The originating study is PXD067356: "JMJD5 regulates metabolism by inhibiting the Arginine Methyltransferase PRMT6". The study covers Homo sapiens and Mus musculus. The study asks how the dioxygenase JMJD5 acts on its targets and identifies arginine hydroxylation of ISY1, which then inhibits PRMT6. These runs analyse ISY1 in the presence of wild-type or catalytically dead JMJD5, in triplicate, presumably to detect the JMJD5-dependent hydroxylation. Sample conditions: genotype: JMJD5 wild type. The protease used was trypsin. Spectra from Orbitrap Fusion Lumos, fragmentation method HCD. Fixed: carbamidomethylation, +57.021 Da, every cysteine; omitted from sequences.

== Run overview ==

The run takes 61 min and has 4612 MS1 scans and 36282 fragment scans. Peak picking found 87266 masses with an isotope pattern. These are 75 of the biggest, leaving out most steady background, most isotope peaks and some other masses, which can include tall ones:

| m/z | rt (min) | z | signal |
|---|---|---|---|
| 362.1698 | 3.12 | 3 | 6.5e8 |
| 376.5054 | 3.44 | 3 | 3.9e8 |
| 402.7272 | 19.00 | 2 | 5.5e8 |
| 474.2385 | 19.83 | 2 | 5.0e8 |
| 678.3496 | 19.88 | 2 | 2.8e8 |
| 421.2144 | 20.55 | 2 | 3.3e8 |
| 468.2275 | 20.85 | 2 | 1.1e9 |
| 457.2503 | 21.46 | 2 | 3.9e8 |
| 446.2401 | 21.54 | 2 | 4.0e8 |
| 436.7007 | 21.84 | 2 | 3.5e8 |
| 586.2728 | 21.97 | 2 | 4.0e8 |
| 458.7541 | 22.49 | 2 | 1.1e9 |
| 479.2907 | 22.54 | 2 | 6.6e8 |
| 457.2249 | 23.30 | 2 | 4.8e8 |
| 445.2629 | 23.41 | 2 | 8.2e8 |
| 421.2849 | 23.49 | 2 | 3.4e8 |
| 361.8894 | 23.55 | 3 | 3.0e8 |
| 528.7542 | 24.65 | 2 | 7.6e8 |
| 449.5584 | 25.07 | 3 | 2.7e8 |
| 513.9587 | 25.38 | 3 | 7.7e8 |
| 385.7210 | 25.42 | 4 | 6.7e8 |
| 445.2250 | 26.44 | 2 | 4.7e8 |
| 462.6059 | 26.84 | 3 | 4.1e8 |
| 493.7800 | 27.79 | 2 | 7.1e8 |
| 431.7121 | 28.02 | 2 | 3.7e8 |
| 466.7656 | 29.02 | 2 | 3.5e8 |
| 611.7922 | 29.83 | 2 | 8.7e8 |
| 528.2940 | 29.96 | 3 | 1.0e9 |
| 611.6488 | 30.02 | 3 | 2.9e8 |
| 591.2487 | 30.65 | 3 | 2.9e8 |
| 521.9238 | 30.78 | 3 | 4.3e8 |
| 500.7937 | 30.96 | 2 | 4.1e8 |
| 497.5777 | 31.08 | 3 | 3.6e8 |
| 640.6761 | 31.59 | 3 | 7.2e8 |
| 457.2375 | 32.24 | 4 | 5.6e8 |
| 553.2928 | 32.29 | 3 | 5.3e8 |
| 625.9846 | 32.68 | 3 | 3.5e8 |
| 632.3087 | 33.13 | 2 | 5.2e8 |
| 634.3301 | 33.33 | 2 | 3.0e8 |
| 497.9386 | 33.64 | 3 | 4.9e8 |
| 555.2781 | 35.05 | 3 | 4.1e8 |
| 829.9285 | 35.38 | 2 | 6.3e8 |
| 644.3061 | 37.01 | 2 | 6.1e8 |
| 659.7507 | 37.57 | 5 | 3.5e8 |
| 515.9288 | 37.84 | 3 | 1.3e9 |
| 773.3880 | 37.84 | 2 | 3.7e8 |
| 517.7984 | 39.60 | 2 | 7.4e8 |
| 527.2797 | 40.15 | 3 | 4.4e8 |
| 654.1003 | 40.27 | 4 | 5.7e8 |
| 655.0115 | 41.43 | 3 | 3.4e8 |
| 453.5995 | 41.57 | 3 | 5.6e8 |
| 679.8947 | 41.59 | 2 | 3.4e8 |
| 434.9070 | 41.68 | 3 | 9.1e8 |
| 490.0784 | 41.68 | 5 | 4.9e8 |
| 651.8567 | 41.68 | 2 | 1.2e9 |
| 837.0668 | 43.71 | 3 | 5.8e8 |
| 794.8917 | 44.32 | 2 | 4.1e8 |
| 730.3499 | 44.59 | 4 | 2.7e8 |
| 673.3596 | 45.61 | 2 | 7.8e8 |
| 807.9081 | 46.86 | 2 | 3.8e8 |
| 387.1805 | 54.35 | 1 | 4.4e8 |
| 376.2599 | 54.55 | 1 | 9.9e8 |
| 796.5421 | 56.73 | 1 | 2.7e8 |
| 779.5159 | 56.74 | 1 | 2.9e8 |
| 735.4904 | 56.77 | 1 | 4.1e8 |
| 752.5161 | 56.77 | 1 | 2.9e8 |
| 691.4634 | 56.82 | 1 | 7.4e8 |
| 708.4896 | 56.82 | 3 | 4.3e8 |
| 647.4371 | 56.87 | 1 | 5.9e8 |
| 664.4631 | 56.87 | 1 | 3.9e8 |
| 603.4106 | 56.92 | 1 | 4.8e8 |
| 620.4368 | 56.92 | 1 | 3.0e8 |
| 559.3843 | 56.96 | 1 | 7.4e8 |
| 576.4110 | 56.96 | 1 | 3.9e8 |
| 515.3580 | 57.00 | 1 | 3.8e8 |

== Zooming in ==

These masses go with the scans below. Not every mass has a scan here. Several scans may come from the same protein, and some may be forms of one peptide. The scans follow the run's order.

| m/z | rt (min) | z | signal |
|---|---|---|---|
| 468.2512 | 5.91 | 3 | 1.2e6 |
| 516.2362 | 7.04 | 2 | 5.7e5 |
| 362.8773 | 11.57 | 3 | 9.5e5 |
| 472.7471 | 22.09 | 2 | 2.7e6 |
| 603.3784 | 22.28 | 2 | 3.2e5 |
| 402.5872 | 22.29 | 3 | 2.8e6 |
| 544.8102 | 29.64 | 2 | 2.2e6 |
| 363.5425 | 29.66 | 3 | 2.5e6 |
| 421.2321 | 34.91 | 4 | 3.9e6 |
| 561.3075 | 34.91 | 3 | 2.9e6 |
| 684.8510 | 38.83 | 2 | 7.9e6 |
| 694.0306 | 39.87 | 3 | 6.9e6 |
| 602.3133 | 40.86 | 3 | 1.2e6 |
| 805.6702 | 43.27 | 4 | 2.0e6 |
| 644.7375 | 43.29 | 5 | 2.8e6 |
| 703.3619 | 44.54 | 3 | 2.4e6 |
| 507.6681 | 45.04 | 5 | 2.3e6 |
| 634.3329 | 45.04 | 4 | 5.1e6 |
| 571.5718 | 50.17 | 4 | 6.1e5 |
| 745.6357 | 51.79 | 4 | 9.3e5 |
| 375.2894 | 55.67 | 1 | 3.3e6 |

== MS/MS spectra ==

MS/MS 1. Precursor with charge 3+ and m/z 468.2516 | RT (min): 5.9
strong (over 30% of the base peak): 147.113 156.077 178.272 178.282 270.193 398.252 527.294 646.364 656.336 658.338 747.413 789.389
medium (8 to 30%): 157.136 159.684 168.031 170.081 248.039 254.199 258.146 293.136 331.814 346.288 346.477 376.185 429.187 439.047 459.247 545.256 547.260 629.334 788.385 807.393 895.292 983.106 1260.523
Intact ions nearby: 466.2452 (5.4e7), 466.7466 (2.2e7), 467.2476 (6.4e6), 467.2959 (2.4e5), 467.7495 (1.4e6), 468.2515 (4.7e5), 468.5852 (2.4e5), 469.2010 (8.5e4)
Proposed sequence: RLQEETSQRQK, probability 0.99
Explained peaks:
mz,ion
147.113,y1
258.146,y2-NH3
270.193,b2
398.252,b3
527.294,b4
629.334,y5-NH3
646.364,y5
656.336,b5
747.413,y6

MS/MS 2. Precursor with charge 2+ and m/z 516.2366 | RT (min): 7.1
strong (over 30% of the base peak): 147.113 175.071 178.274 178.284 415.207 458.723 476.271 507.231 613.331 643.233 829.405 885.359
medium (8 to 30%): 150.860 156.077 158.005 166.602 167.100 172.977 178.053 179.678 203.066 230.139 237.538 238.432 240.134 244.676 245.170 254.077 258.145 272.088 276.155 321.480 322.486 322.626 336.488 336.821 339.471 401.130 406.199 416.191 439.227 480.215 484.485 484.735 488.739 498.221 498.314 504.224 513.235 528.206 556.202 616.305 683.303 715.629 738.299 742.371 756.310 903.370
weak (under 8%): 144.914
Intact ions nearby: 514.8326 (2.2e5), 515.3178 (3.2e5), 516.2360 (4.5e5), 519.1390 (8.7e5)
Proposed sequence: DSSEHSLEK, probability 0.99
Explained peaks:
mz,ion
147.113,y1
175.071,a2
203.066,b2
258.145,y2-H2O
272.088,b3-H2O
276.155,y2
401.130,b4-H2O
406.199,y7-H2O²⁺
415.207,y7²⁺
458.723,y8²⁺
476.271,y4
507.231,precursor-H2O²⁺
528.206,a5
556.202,b5
613.331,y5
643.233,b6
738.299,b7-H2O
742.371,y6
756.310,b7
829.405,y7
885.359,b8

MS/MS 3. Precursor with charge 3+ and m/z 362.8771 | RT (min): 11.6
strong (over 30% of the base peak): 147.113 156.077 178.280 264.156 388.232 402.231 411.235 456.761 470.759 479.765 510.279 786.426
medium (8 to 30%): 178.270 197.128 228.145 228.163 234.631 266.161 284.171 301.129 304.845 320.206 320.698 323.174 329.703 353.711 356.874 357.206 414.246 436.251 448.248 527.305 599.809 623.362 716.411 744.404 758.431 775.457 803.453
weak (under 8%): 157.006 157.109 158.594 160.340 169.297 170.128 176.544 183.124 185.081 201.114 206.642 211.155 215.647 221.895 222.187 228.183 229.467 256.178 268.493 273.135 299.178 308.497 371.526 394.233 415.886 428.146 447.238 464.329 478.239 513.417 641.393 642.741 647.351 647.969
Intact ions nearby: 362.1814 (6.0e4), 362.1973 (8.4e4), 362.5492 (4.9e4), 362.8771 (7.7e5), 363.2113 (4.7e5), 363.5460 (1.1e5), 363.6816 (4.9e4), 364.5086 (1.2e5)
Proposed sequence: RVRDLYHK, probability 0.99
Explained peaks:
mz,ion
147.113,y1
206.642,b3²⁺
228.183,a2
256.178,b2
264.156,b4²⁺
266.161,y2-H2O
273.135,int. YH-CO
284.171,y2
301.129,int. YH
320.698,b5²⁺
356.874,precursor-H2O³⁺
357.206,precursor-NH3³⁺
402.231,b6²⁺
447.238,y3
456.761,y7-H2O²⁺
470.759,b7²⁺
510.279,b4-NH3
527.305,b4
623.362,b5-NH3
775.457,a6
786.426,b6-NH3
803.453,b6

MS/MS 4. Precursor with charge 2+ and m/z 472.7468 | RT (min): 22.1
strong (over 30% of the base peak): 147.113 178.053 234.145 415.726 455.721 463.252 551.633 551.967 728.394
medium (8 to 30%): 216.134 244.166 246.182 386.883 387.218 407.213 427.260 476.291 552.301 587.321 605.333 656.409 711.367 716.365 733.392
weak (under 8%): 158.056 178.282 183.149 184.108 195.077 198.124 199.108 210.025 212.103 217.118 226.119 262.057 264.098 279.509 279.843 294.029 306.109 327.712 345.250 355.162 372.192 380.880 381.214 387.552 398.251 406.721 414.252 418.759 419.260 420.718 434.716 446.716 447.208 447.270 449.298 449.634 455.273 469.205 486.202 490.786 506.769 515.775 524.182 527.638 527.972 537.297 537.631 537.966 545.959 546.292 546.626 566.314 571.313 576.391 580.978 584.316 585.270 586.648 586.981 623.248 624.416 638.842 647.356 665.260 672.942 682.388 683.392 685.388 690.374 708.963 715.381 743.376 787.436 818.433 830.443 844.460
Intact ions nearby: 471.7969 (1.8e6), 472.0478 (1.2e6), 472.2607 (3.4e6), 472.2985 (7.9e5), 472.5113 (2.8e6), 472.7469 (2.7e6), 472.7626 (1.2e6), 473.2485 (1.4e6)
Proposed sequence: NPQEMVVK, probability 0.99
Explained peaks:
mz,ion
147.113,y1
184.108,a2
195.077,b2-NH3
212.103,b2
246.182,y2
345.250,y3
355.162,int. PQE
406.721,y7-H2O²⁺
407.213,y7-NH3²⁺
415.726,y7²⁺
469.205,b4
476.291,y4
486.202,int. PQEM
585.270,int. PQEMV
587.321,y5-H2O
605.333,y5
715.381,y6-H2O
716.365,y6-NH3
733.392,y6
830.443,y7

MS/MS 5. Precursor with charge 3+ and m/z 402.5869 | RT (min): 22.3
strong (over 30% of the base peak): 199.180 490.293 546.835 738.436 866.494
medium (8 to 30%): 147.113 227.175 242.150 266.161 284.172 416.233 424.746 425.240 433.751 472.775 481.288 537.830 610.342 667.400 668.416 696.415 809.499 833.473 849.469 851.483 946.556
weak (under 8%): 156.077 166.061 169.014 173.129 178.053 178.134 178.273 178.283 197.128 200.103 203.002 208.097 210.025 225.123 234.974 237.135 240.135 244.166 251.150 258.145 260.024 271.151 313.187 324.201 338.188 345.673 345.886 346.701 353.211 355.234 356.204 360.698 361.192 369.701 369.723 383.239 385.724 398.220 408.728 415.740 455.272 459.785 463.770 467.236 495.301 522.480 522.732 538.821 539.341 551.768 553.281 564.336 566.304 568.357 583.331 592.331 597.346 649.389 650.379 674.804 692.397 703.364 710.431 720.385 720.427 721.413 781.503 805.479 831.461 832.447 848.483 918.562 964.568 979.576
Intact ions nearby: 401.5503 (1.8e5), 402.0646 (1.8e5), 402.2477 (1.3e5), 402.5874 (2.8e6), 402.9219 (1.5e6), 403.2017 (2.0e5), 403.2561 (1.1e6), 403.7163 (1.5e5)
Proposed sequence: ILLQAQRVHK, probability 0.99
Explained peaks:
mz,ion
147.113,y1
199.180,a2
200.103,int. QA
227.175,b2
237.135,int. VH
242.150,int. LQ
266.161,y2-H2O
284.172,y2
313.187,int. LQA
355.234,int. LLQ
356.204,int. AQR
369.723,y6²⁺
383.239,y3
425.240,y7-NH3²⁺
433.751,y7²⁺
455.272,int. AQRV
490.293,y8²⁺
539.341,y4
546.835,y9²⁺
667.400,y5
721.413,y6-NH3
738.436,y6
849.469,y7-NH3
866.494,y7
979.576,y8

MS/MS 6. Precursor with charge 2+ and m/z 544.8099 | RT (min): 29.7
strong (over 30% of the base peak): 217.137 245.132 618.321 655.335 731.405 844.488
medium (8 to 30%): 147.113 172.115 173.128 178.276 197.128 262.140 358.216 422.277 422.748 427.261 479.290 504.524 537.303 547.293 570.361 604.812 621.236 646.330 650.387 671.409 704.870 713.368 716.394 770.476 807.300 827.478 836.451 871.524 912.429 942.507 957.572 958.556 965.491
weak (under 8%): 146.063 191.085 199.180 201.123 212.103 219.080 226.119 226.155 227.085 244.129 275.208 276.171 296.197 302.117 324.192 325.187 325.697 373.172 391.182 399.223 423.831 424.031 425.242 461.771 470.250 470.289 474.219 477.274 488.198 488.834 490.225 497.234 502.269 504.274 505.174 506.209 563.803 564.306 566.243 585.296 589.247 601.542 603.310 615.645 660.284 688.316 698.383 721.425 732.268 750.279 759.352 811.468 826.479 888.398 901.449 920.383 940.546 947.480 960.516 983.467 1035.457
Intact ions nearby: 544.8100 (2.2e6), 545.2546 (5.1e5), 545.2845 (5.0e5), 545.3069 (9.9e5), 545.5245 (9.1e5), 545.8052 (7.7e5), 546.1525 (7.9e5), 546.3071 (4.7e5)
Proposed sequence: MLLLAREDK, probability 0.99
Explained peaks:
mz,ion
147.113,y1
217.137,a2
244.129,y2-H2O
245.132,b2
262.140,y2
358.216,b3
373.172,y3-H2O
391.182,y3
422.748,y7²⁺
470.289,y8-H2O²⁺
479.290,y8²⁺
618.321,y5
731.405,y6
826.479,y7-H2O
827.478,b7
844.488,y7
940.546,y8-NH3
942.507,b8
957.572,y8
Apparently also in the isolation window: MSTVTPNIVK, charge 2, m/z 545.30; its peaks: b2 219.080, y5 570.361, y6 671.409, y7 770.476, y8 871.524, y9 958.556

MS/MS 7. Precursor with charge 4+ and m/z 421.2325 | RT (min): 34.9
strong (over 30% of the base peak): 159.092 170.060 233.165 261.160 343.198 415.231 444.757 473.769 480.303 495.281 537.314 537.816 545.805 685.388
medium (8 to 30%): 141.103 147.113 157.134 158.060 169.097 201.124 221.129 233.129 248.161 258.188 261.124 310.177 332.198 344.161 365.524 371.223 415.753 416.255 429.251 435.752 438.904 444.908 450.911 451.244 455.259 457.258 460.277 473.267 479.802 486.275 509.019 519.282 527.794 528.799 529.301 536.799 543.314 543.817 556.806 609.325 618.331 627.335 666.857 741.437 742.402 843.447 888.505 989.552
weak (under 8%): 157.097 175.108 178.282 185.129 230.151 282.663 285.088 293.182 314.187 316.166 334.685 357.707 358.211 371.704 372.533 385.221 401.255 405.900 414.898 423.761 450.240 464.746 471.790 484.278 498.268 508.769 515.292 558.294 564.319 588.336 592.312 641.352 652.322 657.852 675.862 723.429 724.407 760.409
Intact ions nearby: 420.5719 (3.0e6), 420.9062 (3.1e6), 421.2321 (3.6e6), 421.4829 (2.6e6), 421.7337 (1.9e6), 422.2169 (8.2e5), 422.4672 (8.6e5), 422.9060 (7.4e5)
Proposed sequence: FLAPYTTFSRIHTK, probability 0.99
Explained peaks:
mz,ion
147.113,y1
230.151,y2-H2O
233.165,a2
248.161,y2
261.160,b2
314.187,b3-H2O
332.198,b3
371.223,y6²⁺
385.221,y3
401.255,a4
429.251,b4
435.752,y7-H2O²⁺
444.757,y7²⁺
450.911,y11³⁺
451.244,y11³⁺ isotope
486.275,y8-H2O²⁺
495.281,y8²⁺
536.799,y9-H2O²⁺
545.805,y9²⁺
564.319,a5
592.312,b5
618.331,y10-H2O²⁺
627.335,y10²⁺
666.857,y11-H2O²⁺
675.862,y11²⁺
723.429,y6-H2O
724.407,y6-NH3
741.437,y6
888.505,y7
989.552,y8

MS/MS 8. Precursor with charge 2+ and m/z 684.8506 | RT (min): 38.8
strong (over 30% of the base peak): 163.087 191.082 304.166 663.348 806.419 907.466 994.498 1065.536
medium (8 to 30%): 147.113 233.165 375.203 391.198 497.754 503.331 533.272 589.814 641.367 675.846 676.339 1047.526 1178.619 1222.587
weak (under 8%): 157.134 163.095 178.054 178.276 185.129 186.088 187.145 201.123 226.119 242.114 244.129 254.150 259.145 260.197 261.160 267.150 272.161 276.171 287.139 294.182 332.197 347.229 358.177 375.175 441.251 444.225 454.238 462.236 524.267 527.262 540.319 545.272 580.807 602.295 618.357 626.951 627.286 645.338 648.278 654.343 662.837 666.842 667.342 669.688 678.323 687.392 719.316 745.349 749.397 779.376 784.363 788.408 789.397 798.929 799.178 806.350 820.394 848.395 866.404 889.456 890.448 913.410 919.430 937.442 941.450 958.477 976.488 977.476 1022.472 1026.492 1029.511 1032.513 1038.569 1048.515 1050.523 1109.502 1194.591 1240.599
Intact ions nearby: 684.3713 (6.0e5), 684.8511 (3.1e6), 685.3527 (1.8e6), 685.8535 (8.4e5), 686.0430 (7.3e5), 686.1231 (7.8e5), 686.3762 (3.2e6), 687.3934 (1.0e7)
Proposed sequence: [Carbamyl]-FIASTGMDRSLK, probability 0.85
Explained peaks:
mz,ion
147.113,y1
157.134,int. IA-CO
163.087,a1
185.129,int. IA
191.082,b1
201.123,int. SL
254.150,int. IAS-H2O
260.197,y2
272.161,int. IAS
276.171,a2
304.166,b2
347.229,y3
375.203,b3
444.225,b4-H2O
454.238,y8²⁺
462.236,b4
497.754,y9²⁺
503.331,y4
524.267,y10-H2O²⁺
533.272,y10²⁺
545.272,b5-H2O
580.807,y11-H2O²⁺
589.814,y11²⁺
602.295,b6-H2O
618.357,y5
675.846,precursor-H2O²⁺
676.339,precursor-NH3²⁺
749.397,y6
788.408,y7-H2O
789.397,y7-NH3
806.419,y7
889.456,y8-H2O
890.448,y8-NH3
907.466,y8
976.488,y9-H2O
977.476,y9-NH3
994.498,y9
1022.472,b9
1047.526,y10-H2O
1048.515,y10-NH3
1065.536,y10
1109.502,b10
1178.619,y11
1194.591,a11
1222.587,b11

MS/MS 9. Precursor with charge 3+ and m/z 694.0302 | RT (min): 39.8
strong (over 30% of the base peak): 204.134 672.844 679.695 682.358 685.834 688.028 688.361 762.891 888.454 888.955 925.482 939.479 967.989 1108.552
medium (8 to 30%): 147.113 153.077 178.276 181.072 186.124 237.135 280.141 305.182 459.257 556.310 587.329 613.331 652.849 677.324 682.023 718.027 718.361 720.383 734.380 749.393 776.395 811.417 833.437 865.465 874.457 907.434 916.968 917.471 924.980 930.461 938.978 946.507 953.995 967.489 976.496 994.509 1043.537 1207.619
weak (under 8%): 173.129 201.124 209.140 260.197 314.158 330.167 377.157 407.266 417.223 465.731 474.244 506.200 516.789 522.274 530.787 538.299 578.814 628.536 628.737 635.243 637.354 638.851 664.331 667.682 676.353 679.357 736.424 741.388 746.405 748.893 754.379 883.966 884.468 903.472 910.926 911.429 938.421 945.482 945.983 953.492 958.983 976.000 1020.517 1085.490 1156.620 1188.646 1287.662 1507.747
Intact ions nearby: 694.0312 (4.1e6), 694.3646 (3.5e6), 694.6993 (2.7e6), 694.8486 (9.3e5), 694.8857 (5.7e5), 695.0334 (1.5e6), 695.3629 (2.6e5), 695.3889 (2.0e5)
Proposed sequence: [Carbamyl]-NRSLYRNILMYGPPGTGK, probability 0.45
Explained peaks:
mz,ion
147.113,y1
173.129,int. SL-CO
186.124,y2-H2O
201.124,int. SL
204.134,y2
305.182,y3
314.158,b2
330.167,b5-H2O²⁺
417.223,b6²⁺
459.257,y5
465.731,b7-NH3²⁺
474.244,b7²⁺
522.274,b8-NH3²⁺
530.787,b8²⁺
538.299,y6-H2O
556.310,y6
578.814,b9-NH3²⁺
587.329,b9²⁺
613.331,y7
652.849,b10²⁺
688.028,precursor-H2O³⁺
688.361,precursor-NH3³⁺
734.380,b11²⁺
754.379,b12-NH3²⁺
762.891,b12²⁺
776.395,y8
811.417,b13²⁺
833.437,b6
883.966,y16²⁺
884.468,y16²⁺ isotope
888.454,b15²⁺
888.955,b15²⁺ isotope
907.434,y9
930.461,b7-NH3
938.978,b16²⁺
939.479,b16²⁺ isotope
958.983,b17-NH3²⁺
967.489,b17²⁺
967.989,b17²⁺ isotope
1020.517,y10
1043.537,b8-NH3
1156.620,b9-NH3
1287.662,b10-NH3
1507.747,b12-NH3

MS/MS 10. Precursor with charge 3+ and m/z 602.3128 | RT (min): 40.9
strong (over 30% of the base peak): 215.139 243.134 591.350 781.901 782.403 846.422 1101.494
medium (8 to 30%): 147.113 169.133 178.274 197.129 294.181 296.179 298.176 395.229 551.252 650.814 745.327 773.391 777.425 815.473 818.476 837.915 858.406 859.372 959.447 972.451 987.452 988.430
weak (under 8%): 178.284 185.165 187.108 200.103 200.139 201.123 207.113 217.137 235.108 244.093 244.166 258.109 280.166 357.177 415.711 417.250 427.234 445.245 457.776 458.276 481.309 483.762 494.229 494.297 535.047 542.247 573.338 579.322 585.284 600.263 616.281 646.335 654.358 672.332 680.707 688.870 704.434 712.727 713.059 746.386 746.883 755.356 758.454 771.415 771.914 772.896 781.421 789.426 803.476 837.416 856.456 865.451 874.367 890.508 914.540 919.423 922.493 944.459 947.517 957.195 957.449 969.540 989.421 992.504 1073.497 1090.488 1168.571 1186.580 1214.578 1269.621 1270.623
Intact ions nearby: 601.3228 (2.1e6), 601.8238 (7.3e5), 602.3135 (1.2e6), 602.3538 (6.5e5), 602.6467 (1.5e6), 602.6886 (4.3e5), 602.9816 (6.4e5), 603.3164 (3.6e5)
Proposed sequence: LEADRSWENIPVTFK, probability 0.99
Explained peaks:
mz,ion
147.113,y1
169.133,int. PV-CO
197.129,int. PV
201.123,int. VT
215.139,a2
243.134,b2
244.093,int. EN
280.166,int. PVT-H2O
294.181,y2
296.179,y5²⁺
298.176,int. PVT
357.177,int. ENI
395.229,y3
445.245,int. PVTF
494.229,b8²⁺
494.297,y4
542.247,b9-H2O²⁺
551.252,b9²⁺
573.338,y5-H2O
591.350,y5
672.332,b6
688.870,y11²⁺
704.434,y6
746.386,y12²⁺
746.883,y12²⁺ isotope
772.896,y13-H2O²⁺
773.391,y13-NH3²⁺
781.901,y13²⁺
782.403,y13²⁺ isotope
818.476,y7
837.416,y14-H2O²⁺
837.915,y14-NH3²⁺
846.422,y14²⁺
858.406,b7
947.517,y8
987.452,b8
1073.497,a9
1101.494,b9
1186.580,a10
1214.578,b10

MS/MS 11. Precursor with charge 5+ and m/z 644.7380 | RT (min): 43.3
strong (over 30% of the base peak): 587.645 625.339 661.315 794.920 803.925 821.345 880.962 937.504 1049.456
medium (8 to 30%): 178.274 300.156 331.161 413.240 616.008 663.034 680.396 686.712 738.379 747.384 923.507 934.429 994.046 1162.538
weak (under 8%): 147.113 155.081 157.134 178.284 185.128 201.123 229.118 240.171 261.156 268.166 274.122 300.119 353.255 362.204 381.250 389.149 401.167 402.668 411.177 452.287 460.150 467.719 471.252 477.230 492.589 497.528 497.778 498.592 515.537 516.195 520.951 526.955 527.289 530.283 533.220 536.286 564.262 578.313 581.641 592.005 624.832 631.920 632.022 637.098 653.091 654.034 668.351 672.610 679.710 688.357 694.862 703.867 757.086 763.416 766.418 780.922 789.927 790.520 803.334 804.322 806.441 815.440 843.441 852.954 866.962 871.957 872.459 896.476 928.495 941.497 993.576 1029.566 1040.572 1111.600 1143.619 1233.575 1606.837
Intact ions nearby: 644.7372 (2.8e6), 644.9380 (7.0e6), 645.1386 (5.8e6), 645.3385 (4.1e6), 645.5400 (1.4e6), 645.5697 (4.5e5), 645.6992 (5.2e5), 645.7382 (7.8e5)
Proposed sequence: YRQVASHVGLHSASIPGILALDLCPSDTNK, probability 0.99
Explained peaks:
mz,ion
147.113,y1
155.081,int. PG
157.134,int. LA-CO
185.128,int. LA
201.123,int. SI
229.118,int. LD
261.156,y2
268.166,int. IPG
274.122,y5-NH3²⁺
300.119,int. PSD
300.156,int. ALD
331.161,y6²⁺
362.204,y3
381.250,int. IPGI
389.149,int. DLC
401.167,int. PSDT
411.177,y7²⁺
413.240,int. LALD
452.287,int. PGILA
460.150,int. CPSD
467.719,y8²⁺
471.252,b8²⁺
477.230,y4
498.592,b14³⁺
536.286,b15³⁺
564.262,y5
587.645,b17³⁺
624.832,b11²⁺
625.339,b18³⁺
661.315,y6
663.034,b19³⁺
668.351,b12²⁺
686.712,b20³⁺
694.862,b13-H2O²⁺
703.867,b13²⁺
738.379,b14-H2O²⁺
747.384,b14²⁺
794.920,b15-H2O²⁺
803.334,y7-H2O
803.925,b15²⁺
804.322,y7-NH3
821.345,y7
843.441,b16-H2O²⁺
871.957,b17-H2O²⁺
872.459,b17-H2O²⁺ isotope
880.962,b17²⁺
928.495,b18-H2O²⁺
934.429,y8
937.504,b18²⁺
941.497,b8
994.046,b19²⁺
1029.566,b20²⁺
1049.456,y9
1111.600,b10
1143.619,b22²⁺
1162.538,y10
1233.575,y11
1606.837,b15

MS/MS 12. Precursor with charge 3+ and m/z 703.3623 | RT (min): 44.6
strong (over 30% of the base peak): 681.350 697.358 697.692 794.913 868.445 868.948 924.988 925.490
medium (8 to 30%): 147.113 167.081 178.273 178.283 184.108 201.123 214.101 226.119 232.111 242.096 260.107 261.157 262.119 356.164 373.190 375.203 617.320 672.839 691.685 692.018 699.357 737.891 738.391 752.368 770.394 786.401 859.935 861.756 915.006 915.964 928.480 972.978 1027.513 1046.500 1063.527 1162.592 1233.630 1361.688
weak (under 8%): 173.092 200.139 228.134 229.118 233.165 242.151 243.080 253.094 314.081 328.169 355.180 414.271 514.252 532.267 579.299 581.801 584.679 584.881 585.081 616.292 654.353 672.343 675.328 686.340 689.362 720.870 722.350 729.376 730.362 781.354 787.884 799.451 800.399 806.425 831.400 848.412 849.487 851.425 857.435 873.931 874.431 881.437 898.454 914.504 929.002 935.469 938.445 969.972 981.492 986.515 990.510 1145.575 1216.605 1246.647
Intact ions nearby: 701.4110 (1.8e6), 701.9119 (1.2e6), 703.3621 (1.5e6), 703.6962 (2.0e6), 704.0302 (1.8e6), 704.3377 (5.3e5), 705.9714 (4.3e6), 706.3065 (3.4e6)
Proposed sequence: QMLFNLQAVQERFNQNK, probability 0.99
Explained peaks:
mz,ion
147.113,y1
200.139,int. NL-CO
228.134,int. NL
232.111,a2
242.096,b2-H2O
242.151,int. LQ
243.080,b2-NH3
260.107,b2
261.157,y2
262.119,int. FN
355.180,b3-H2O
356.164,b3-NH3
373.190,b3
375.203,int. LFN
532.267,y8²⁺
579.299,y14³⁺
581.801,y9²⁺
616.292,b5-H2O
617.320,y10²⁺
672.343,y11-H2O²⁺
672.839,y11-NH3²⁺
681.350,y11²⁺
697.358,precursor-H2O³⁺
697.692,precursor-NH3³⁺
720.870,b12-H2O²⁺
729.376,b6-H2O
730.362,b6-NH3
737.891,y12²⁺
738.391,y12²⁺ isotope
786.401,y13-NH3²⁺
794.913,y13²⁺
806.425,y6
851.425,b14-H2O²⁺
857.435,b7-H2O
859.935,y14-NH3²⁺
868.445,y14²⁺
868.948,y14²⁺ isotope
924.988,y15²⁺
925.490,y15²⁺ isotope
935.469,y7
972.978,b16-NH3²⁺
981.492,b16²⁺
990.510,y16²⁺
1046.500,y8-NH3
1063.527,y8
1145.575,y9-NH3
1162.592,y9
1216.605,y10-NH3
1233.630,y10
1361.688,y11

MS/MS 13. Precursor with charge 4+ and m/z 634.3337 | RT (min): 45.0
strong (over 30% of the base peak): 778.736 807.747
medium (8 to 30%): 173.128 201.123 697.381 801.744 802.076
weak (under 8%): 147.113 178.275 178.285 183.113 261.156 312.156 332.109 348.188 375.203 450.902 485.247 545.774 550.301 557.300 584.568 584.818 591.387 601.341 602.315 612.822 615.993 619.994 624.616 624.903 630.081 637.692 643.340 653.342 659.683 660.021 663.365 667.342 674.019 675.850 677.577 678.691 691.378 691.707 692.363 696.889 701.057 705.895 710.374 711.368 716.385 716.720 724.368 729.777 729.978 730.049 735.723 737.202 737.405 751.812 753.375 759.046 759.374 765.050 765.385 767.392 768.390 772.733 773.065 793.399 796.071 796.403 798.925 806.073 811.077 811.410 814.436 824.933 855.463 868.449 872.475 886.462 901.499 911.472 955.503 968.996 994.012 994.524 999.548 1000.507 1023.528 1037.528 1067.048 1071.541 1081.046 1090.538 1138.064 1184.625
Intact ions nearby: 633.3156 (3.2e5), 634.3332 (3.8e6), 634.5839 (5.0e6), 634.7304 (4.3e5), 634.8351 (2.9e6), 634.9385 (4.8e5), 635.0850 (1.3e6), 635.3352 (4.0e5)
Proposed sequence: ISEDLRATLNAFLYRTGQHSNK, probability 0.99
Explained peaks:
mz,ion
147.113,y1
173.128,a2
183.113,b2-H2O
201.123,b2
261.156,y2
312.156,b3-H2O
332.109,int. SED
348.188,y3
450.902,y11³⁺
485.247,y4
545.774,y9²⁺
557.300,b10²⁺
602.315,y10²⁺
630.081,precursor-NH3⁴⁺
659.683,y17³⁺
660.021,y17³⁺ isotope
667.342,y11-NH3²⁺
675.850,y11²⁺
697.381,y18³⁺
711.368,y12²⁺
735.723,y19³⁺
768.390,y13²⁺
778.736,y20³⁺
807.747,y21³⁺
824.933,y14²⁺
868.449,b8-H2O
886.462,b8
999.548,b9
1090.538,y9
1184.625,b11

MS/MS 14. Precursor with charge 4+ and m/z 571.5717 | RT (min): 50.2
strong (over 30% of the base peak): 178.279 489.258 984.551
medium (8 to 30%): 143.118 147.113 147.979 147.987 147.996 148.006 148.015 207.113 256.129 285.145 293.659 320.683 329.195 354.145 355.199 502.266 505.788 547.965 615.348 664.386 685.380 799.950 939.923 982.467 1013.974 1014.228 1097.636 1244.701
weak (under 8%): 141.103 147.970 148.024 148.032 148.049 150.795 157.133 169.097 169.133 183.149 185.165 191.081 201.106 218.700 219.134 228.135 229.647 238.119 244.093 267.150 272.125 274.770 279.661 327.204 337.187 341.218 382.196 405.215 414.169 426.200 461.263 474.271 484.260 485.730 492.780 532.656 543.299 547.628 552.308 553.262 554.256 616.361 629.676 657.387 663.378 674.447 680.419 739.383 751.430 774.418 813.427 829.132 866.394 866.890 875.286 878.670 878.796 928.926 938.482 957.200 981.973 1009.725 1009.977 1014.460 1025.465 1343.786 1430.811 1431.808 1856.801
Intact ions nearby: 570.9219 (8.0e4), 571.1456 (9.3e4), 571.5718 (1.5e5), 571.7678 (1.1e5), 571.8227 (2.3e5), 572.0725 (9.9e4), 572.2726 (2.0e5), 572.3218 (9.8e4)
Proposed sequence: FRANPVPASVFLPLYHDLVK, probability 0.99
Explained peaks:
mz,ion
147.113,y1
238.119,int. PAS-H2O
256.129,int. PAS
285.145,b5-NH3²⁺
293.659,b5²⁺
355.199,int. VPAS
405.215,int. ASVF
461.263,a4
484.260,y8-NH3²⁺
489.258,b4
492.780,y8²⁺
502.266,int. PASVF
615.348,int. PASVFL
657.387,a6
663.378,y11-H2O²⁺
685.380,b6
739.383,int. PLYHDL
751.430,y13²⁺
774.418,y6
799.950,y14²⁺
984.551,y8
1097.636,y9
1244.701,y10
1343.786,y11
1430.811,y12
1431.808,y12 isotope

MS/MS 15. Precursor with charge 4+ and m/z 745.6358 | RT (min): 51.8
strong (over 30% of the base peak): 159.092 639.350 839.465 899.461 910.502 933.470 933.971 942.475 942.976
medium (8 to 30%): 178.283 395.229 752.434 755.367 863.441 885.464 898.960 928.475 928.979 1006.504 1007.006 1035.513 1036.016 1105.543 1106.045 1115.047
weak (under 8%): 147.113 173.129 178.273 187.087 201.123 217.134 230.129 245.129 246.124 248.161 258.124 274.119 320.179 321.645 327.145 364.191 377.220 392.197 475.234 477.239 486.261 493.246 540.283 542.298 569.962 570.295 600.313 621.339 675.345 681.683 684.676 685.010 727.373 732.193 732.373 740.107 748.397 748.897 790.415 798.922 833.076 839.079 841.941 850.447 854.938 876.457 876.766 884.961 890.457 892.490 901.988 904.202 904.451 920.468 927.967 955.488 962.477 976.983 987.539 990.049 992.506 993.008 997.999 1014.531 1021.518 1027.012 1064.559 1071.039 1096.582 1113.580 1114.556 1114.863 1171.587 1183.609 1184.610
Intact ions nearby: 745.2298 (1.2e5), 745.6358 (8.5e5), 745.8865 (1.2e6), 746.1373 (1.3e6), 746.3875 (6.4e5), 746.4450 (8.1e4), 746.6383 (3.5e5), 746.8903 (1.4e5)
Proposed sequence: DSREGPLPTVSRVTTEASWASLPFFTK, probability 0.99
Explained peaks:
mz,ion
147.113,y1
159.092,immonium W
173.129,int. TV-CO
201.123,int. TV
217.134,int. PF-CO
230.129,int. WA-CO
245.129,int. PF
246.124,int. SW-CO
248.161,y2
258.124,int. WA
274.119,int. SW
320.179,y5²⁺
321.645,b6²⁺
377.220,y3-H2O
392.197,int. PFF
395.229,y3
477.239,b9²⁺
493.246,int. PFFT
540.283,y9-NH3²⁺
542.298,y4
621.339,y5-H2O
639.350,y5
727.373,a7
748.397,b14²⁺
748.897,b14²⁺ isotope
752.434,y6
755.367,b7
790.415,b15-NH3²⁺
798.922,b15²⁺
839.465,y7
863.441,b16²⁺
892.490,y8-H2O
898.960,b17²⁺
899.461,b17²⁺ isotope
910.502,y8
933.470,b18-H2O²⁺
933.971,b18-NH3²⁺
942.475,b18²⁺
942.976,b18²⁺ isotope
1027.012,b19-NH3²⁺
1035.513,b19²⁺
1036.016,b19²⁺ isotope
1064.559,y19²⁺
1071.039,b20²⁺
1096.582,y9
1105.543,b21-H2O²⁺
1106.045,b21-NH3²⁺
1114.556,b21²⁺
1183.609,y10
1184.610,y10 isotope

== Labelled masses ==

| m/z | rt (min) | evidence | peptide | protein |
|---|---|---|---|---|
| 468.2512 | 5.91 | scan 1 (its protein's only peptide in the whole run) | RLQEETSQRQK | PHLDB2 (rests on one peptide) |
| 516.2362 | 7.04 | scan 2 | DSSEHSLEK | LAS2 |
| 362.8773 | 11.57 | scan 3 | RVRDLYHK | SYMPK |
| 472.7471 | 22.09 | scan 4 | NPQEMVVK | TRIP4 |
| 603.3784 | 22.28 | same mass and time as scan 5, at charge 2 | ILLQAQRVHK | FAM124A |
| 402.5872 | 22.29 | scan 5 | ILLQAQRVHK | FAM124A |
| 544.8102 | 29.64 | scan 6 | MLLLAREDK | PAAF1 |
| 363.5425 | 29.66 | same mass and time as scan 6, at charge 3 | MLLLAREDK | PAAF1 |
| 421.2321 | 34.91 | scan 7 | FLAPYTTFSRIHTK | PAAF1 |
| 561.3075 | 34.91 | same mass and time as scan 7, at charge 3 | FLAPYTTFSRIHTK | PAAF1 |
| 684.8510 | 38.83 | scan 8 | [Carbamyl]-FIASTGMDRSLK | PRPF19 |
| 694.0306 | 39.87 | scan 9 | [Carbamyl]-NRSLYRNILMYGPPGTGK (only a guess) | ATAD3A, if the peptide is right |
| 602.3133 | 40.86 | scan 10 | LEADRSWENIPVTFK | LAS2 (or a close relative) |
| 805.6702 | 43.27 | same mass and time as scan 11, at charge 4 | YRQVASHVGLHSASIPGILALDLCPSDTNK | PRPF19 |
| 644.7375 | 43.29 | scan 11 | YRQVASHVGLHSASIPGILALDLCPSDTNK | PRPF19 |
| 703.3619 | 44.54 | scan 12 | QMLFNLQAVQERFNQNK | LAS2 (or a close relative) |
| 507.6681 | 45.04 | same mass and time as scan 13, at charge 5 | ISEDLRATLNAFLYRTGQHSNK | ATAD3A (or a close relative) |
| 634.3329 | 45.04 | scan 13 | ISEDLRATLNAFLYRTGQHSNK | ATAD3A (or a close relative) |
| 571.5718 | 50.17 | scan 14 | FRANPVPASVFLPLYHDLVK | FAM161A |
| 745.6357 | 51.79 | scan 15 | DSREGPLPTVSRVTTEASWASLPFFTK | FAM124A |
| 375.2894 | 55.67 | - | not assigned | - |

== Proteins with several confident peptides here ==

- Scans 2, 10 and 12: 3 peptides of Isoform 2 of Lung adenoma susceptibility protein 2 (LAS2, Q8IYD9-2). These scans cover residues 227-235, 395-409 and 460-476 of its 533 residues. 2 of the peptides could also come from a close relative.
- Scans 5 and 15: 2 peptides of Protein FAM124A (FAM124A, Q86V42). These scans cover residues 275-284 and 459-485 of its 546 residues.
- Scans 6 and 7: 2 peptides of Proteasomal ATPase-associated factor 1 (PAAF1, Q9BRP4). These scans cover residues 80-93 and 253-261 of its 392 residues.
- Scans 8 and 11: 2 peptides of Pre-mRNA-processing factor 19 (PRPF19, Q9UMS4). These scans cover residues 207-236 and 489-500 of its 504 residues.